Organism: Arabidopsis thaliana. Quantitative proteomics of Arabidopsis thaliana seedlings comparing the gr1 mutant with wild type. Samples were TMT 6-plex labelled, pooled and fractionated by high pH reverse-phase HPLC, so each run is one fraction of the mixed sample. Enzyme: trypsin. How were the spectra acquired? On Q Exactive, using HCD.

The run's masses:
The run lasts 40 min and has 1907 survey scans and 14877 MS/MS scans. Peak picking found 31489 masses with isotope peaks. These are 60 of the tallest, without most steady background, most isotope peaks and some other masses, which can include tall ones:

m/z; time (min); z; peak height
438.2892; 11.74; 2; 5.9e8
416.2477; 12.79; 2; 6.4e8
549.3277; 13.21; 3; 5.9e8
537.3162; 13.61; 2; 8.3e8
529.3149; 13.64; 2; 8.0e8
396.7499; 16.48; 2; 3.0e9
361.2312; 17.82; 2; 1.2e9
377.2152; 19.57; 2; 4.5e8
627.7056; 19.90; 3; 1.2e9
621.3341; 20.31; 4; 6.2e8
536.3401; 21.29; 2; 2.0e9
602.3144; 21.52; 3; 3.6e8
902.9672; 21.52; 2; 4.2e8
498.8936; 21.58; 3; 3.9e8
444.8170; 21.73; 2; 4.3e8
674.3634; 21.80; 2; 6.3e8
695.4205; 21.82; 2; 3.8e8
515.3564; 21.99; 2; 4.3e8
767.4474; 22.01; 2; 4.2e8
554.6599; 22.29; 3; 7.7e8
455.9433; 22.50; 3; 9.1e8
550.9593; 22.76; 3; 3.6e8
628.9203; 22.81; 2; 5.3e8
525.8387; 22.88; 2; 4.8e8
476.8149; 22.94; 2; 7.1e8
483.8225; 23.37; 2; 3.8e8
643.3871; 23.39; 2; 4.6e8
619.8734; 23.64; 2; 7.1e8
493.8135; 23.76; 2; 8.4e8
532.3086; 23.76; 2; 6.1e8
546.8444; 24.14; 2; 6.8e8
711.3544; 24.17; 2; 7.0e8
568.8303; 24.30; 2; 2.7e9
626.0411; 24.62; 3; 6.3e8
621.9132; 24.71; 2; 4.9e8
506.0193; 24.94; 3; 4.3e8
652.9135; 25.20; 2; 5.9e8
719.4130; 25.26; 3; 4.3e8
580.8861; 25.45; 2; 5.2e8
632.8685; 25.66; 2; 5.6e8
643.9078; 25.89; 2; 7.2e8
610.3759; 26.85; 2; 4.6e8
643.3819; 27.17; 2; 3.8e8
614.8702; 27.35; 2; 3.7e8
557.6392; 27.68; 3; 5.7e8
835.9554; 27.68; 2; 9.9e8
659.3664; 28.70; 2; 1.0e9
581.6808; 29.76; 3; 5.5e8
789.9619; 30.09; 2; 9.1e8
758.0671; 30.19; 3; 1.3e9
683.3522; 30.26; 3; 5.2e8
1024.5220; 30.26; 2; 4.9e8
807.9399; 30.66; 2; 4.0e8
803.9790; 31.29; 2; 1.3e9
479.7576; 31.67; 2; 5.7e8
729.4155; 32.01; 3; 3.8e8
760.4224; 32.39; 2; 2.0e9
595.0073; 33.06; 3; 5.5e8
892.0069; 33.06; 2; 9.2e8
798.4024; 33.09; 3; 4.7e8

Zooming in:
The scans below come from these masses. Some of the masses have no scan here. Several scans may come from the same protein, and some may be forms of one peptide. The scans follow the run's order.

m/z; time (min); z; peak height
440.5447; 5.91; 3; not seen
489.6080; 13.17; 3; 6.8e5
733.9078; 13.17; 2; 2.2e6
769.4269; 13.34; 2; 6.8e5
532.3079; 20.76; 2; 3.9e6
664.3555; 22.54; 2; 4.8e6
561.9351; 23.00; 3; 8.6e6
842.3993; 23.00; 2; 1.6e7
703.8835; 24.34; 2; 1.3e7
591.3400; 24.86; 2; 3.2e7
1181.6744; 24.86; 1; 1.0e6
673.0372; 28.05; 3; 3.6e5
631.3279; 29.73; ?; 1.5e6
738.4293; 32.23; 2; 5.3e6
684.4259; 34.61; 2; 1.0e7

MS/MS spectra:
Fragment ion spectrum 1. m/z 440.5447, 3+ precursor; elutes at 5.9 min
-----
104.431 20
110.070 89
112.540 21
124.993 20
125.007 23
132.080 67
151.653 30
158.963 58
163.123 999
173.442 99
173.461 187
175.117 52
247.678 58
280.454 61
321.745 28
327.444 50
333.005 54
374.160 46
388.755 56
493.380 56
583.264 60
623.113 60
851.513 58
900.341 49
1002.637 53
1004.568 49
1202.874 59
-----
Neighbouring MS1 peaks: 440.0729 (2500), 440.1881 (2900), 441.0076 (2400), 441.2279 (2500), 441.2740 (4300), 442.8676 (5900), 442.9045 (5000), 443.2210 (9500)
Suggested sequence: unidentified

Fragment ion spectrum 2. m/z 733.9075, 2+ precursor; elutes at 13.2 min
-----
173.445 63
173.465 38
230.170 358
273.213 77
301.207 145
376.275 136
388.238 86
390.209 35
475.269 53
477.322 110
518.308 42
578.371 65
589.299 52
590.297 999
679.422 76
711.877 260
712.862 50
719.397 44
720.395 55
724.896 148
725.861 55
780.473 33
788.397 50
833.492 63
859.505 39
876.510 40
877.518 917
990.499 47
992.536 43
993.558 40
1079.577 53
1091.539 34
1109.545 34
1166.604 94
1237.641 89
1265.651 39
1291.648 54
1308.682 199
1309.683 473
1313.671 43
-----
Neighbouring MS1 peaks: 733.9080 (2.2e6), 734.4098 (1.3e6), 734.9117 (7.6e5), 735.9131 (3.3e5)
Suggested sequence: [TMT6plex]-ASSDPTTTTK[TMT6plex], probability 99%
Labelled peaks: cleaved tag 230.170; a1 273.213; b1 301.207; y1 376.275; b2 388.238; b3 475.269; y2 477.322; y3 578.371; b4 590.297; y4 679.422; parent-18^2 724.896; b6 788.397; y6-18 859.505; y6 877.518; b8 990.499; y7 992.536; y8 1079.577; b9 1091.539; y9 1166.604

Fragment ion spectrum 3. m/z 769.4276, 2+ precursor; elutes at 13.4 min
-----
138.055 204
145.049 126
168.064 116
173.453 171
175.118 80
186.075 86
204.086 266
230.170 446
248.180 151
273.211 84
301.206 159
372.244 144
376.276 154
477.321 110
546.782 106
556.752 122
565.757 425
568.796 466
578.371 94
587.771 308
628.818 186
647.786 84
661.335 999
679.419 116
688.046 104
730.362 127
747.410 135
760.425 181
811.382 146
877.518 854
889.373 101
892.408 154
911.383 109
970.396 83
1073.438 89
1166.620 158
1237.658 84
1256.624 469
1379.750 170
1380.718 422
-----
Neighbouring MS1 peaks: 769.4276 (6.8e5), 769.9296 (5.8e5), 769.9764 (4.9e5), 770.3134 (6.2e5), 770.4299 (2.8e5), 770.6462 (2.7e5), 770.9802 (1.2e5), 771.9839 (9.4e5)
Compared with scan 2, the neutral mass is about 71.04 Da heavier. The peaks in common include that scan's b1, y1, y2, y3, y4, y6 and y9. Shifted by that mass: scan 2's b4 to 661.335 (b5 here).
Suggested sequence: [TMT6plex]-AASSDPTTTTK[TMT6plex], probability 99%
Labelled peaks: cleaved tag 230.170; a1 273.211; b1 301.206; b2 372.244; y1 376.276; y2 477.321; y3 578.371; b5 661.335; y4 679.419; parent-18^2 760.425; y6 877.518; y9 1166.620; y10 1237.658

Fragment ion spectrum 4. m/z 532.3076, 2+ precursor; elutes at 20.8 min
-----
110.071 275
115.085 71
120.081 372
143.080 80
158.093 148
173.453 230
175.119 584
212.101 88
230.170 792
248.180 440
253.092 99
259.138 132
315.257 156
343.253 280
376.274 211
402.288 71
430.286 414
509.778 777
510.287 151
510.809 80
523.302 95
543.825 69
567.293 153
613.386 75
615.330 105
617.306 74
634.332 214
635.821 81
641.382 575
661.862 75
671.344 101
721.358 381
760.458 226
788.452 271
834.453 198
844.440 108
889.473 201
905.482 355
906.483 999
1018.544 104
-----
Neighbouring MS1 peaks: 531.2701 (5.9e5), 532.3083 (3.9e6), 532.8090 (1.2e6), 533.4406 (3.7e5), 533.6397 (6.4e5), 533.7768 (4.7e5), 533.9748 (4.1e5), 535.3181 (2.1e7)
Suggested sequence: [TMT6plex]-LSPNFTR, probability 95%
Labelled peaks: immonium F 120.081; y1-17 158.093; y1 175.119; cleaved tag 230.170; y2-17 259.138; a1 315.257; b1 343.253; a2 402.288; b2 430.286; parent-18^2 523.302; a4 613.386; y5-17 617.306; y5 634.332; b4 641.382; y6 721.358; a5 760.458; b5 788.452

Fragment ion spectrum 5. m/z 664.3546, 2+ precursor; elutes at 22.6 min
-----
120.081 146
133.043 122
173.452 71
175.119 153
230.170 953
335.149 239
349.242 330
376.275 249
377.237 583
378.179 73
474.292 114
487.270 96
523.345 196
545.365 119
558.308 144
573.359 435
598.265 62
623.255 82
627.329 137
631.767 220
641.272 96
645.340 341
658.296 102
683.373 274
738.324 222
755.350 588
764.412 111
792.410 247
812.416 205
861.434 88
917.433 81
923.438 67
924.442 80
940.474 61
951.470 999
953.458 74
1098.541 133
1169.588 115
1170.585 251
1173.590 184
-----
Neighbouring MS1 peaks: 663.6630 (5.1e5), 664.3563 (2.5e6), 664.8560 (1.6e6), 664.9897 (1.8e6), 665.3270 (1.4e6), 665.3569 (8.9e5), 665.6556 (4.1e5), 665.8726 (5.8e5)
Suggested sequence: [TMT6plex]-FPVPPPEC[Carbamidomethyl]R, probability 99%
Labelled peaks: immonium F 120.081; immonium C(cam) 133.043; y1 175.119; cleaved tag 230.170; y2 335.149; a1 349.242; b1 377.237; y6^2 378.179; b2 474.292; a3 545.365; b3 573.359; y5-17 641.272; y5 658.296; y6-17 738.324; y6 755.350; y8 951.470

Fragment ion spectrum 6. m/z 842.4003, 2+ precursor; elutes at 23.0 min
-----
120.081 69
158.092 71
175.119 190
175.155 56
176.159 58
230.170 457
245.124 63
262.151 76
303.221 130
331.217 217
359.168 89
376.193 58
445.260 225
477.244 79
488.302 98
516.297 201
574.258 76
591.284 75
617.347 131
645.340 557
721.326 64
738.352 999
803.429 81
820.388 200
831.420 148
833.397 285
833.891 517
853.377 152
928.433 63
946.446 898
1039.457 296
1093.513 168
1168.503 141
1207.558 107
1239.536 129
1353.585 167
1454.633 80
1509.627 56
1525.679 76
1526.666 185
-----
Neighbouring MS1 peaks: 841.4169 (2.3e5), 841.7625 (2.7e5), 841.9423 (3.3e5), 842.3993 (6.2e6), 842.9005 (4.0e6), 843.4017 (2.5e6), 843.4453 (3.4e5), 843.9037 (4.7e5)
Suggested sequence: [TMT6plex]-TNAEWDFNTNSR, probability 99%
Labelled peaks: immonium F 120.081; y1-17 158.092; y1 175.119; cleaved tag 230.170; y2-17 245.124; y2 262.151; a1 303.221; b1 331.217; y3-17 359.168; y3 376.193; b2 445.260; y4 477.244; a3 488.302; b3 516.297; y5-17 574.258; y5 591.284; a4 617.347; b4 645.340; y6-17 721.326; y6 738.352; a5 803.429; b5 831.420; parent-18^2 833.397; parent-17^2 833.891; y7 853.377; b6-18 928.433; b6 946.446; y8 1039.457; b7 1093.513; y9 1168.503; b8 1207.558; y10 1239.536; y11 1353.585

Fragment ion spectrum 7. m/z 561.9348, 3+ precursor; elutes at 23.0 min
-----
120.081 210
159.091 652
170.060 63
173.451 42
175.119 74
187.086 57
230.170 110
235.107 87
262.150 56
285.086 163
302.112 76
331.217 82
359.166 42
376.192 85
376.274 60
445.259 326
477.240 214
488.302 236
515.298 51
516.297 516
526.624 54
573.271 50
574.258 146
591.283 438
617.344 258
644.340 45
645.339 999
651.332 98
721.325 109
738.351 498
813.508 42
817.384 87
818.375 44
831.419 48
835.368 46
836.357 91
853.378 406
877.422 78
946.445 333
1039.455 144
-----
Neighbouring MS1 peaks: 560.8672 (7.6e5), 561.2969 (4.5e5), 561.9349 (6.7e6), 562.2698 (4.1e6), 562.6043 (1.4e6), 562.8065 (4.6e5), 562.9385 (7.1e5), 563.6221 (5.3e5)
The same neutral mass as scan 6, in a different charge state and at about the same time. The peaks in common include scan 6's y1, y2, y3, y4, y5, y6, y7 and y8.
Suggested sequence: [TMT6plex]-TNAEWDFNTNSR, probability 99%
Labelled peaks: immonium F 120.081; immonium W 159.091; y1 175.119; cleaved tag 230.170; y2 262.150; internal WD 302.112; b1 331.217; y3-17 359.166; y3 376.192; b2 445.259; y4 477.240; a3 488.302; b3 516.297; y5-18 573.271; y5-17 574.258; y5 591.283; a4 617.344; b4 645.339; y6-17 721.325; y6 738.351; b5 831.419; y7-18 835.368; y7-17 836.357; y7 853.378; b6 946.445; y8 1039.455

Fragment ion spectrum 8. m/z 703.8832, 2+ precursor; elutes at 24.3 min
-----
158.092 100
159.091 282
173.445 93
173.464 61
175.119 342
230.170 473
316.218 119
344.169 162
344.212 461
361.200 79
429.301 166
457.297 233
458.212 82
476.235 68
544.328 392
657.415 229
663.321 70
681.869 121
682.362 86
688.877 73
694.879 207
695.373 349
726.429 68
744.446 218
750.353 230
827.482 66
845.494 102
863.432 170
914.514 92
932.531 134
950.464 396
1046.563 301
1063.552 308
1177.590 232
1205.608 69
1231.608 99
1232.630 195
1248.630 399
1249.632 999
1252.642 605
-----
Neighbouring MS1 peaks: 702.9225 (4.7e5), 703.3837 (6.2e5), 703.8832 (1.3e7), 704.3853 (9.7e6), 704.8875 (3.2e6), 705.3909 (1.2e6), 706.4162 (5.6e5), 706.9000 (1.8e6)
Suggested sequence: [TMT6plex]-NLSISTSNWR, probability 99%
Labelled peaks: y1-17 158.092; immonium W 159.091; y1 175.119; cleaved tag 230.170; a1 316.218; y2-17 344.169; b1 344.212; y2 361.200; a2 429.301; b2 457.297; y3-17 458.212; b3 544.328; b4 657.415; y5 663.321; parent-18^2 694.879; parent-17^2 695.373; b5-18 726.429; b5 744.446; y6 750.353; b6-18 827.482; b6 845.494; y7 863.432; b7-18 914.514; b7 932.531; y8 950.464; b8 1046.563; y9 1063.552

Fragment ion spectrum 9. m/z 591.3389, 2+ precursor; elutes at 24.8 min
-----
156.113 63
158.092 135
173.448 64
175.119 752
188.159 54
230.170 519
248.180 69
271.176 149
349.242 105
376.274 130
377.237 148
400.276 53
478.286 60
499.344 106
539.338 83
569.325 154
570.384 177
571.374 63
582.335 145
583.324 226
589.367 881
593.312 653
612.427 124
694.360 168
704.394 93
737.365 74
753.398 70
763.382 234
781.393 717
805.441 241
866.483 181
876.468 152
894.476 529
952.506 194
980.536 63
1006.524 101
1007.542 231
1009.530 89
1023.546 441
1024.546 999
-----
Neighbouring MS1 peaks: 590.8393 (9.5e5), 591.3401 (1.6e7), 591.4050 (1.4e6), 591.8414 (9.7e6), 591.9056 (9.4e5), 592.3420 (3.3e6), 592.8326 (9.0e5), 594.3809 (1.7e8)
Suggested sequence: [TMT6plex]-FTDTSLIR, probability 99%
Labelled peaks: y1-17 158.092; y1 175.119; cleaved tag 230.170; y2-17 271.176; a1 349.242; b1 377.237; b2 478.286; parent-18^2 582.335; y5 589.367; b3 593.312; b4 694.360; y6 704.394; a5 753.398; b5-18 763.382; b5 781.393; y7 805.441; a6 866.483; b6-18 876.468; b6 894.476

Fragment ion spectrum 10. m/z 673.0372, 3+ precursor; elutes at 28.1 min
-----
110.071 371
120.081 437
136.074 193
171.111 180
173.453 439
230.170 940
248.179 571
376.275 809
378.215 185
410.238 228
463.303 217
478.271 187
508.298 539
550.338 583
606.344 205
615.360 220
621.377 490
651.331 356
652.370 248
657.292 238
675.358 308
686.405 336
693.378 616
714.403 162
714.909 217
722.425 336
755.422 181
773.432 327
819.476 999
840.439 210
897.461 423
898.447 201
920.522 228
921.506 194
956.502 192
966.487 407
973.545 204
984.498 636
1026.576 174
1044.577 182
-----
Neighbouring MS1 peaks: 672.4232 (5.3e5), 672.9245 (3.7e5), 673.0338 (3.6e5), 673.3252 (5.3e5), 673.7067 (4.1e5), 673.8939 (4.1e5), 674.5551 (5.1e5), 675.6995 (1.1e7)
Suggested sequence: [TMT6plex]-AAFSSFGSITPTASSK[TMT6plex], probability 99%
Labelled peaks: immonium F 120.081; cleaved tag 230.170; y1 376.275; y6^2 410.238; y2 463.303; y8-18^2 508.298; y3 550.338; b4 606.344; y4 621.377; b5-18 675.358; b5 693.378; y5 722.425; y6 819.476; b6 840.439; b7 897.461; y7 920.522; a8 956.502; b8-18 966.487; b8 984.498

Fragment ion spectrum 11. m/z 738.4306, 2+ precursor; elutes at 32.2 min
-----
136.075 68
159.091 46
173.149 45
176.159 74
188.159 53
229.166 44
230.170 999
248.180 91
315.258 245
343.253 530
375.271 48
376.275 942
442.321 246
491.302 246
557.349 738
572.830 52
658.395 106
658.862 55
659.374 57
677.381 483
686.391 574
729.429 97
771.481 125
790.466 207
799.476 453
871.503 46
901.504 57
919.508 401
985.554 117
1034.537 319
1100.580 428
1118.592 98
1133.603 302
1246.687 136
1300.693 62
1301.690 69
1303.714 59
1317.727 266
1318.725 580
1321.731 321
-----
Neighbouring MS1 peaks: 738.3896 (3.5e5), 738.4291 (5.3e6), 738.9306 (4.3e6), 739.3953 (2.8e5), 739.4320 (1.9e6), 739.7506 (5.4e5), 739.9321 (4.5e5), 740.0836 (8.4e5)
Suggested sequence: [TMT6plex]-LVDEIWDK[TMT6plex], probability 99%
Labelled peaks: immonium W 159.091; cleaved tag 230.170; a1 315.258; b1 343.253; y1 376.275; b2 442.321; y2 491.302; b3 557.349; a4 658.395; y3-18 659.374; y3 677.381; b4 686.391; parent-18^2 729.429; a5 771.481; y4 790.466; b5 799.476; y5-18 901.504; y5 919.508; b6 985.554; y6 1034.537; b7 1100.580; y7 1133.603

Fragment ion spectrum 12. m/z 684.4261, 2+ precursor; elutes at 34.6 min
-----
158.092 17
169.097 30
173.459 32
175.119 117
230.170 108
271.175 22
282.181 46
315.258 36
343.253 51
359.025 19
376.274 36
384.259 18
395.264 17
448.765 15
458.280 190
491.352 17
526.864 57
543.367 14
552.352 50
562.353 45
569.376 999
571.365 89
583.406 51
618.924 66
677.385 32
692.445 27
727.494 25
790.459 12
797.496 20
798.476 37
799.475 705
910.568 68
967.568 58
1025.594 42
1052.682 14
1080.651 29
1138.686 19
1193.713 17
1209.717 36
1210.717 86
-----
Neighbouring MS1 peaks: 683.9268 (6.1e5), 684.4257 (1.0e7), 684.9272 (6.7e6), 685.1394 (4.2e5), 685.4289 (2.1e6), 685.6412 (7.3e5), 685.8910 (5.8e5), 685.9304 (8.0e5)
Suggested sequence: [TMT6plex]-LDILDPALLR, probability 99%
Labelled peaks: y1-17 158.092; internal PA 169.097; y1 175.119; cleaved tag 230.170; y2-17 271.175; internal PAL 282.181; a1 315.258; b1 343.253; y3-17 384.259; internal PALL 395.264; b2 458.280; a3 543.367; y5-17 552.352; y5 569.376; b3 571.365; y7 797.496; b5 799.475; y8 910.568; b7 967.568; y9 1025.594; b8 1080.651

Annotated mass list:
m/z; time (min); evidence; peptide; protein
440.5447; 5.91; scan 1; no label; -
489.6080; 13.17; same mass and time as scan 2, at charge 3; [TMT6plex]-ASSDPTTTTK[TMT6plex]; hypothetical protein (A0A178UX40)
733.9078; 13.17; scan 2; [TMT6plex]-ASSDPTTTTK[TMT6plex]; hypothetical protein (A0A178UX40)
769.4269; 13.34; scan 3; [TMT6plex]-AASSDPTTTTK[TMT6plex]; hypothetical protein (A0A178UX40)
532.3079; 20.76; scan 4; [TMT6plex]-LSPNFTR; NEDD1
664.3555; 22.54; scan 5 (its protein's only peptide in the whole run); [TMT6plex]-FPVPPPEC[Carbamidomethyl]R; XTH5 (or a close relative) (rests on one peptide)
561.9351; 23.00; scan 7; [TMT6plex]-TNAEWDFNTNSR; CARA
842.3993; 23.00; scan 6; [TMT6plex]-TNAEWDFNTNSR; CARA
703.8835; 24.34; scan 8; [TMT6plex]-NLSISTSNWR; CARA
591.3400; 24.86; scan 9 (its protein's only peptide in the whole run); [TMT6plex]-FTDTSLIR; ABCI7 (rests on one peptide)
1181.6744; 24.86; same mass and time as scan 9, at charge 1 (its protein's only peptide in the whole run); [TMT6plex]-FTDTSLIR; ABCI7 (rests on one peptide)
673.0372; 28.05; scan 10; [TMT6plex]-AAFSSFGSITPTASSK[TMT6plex]; NEDD1
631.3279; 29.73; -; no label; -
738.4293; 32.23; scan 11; [TMT6plex]-LVDEIWDK[TMT6plex]; FTSHI4
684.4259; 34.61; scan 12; [TMT6plex]-LDILDPALLR; FTSHI4

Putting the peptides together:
- Scans 2 and 3: 2 peptides of hypothetical protein (At4g34290, A0A178UX40). These scans cover residues 51-61 of its 144 residues.
- Scans 4 and 10: 2 peptides of Protein NEDD1 (NEDD1, B3H5K9). These scans cover residues 484-499 and 619-625 of its 782 residues.
- Scans 6, 7 and 8: 2 peptides of Carbamoyl phosphate synthase small chain, chloroplastic (CARA, Q9LVW7). These scans cover residues 137-146 and 226-237 of its 430 residues.
- Scans 11 and 12: 2 peptides of Probable inactive ATP-dependent zinc metalloprotease FTSHI 4, chloroplastic (FTSHI4, F4KF14). These scans cover residues 466-475 and 819-826 of its 855 residues.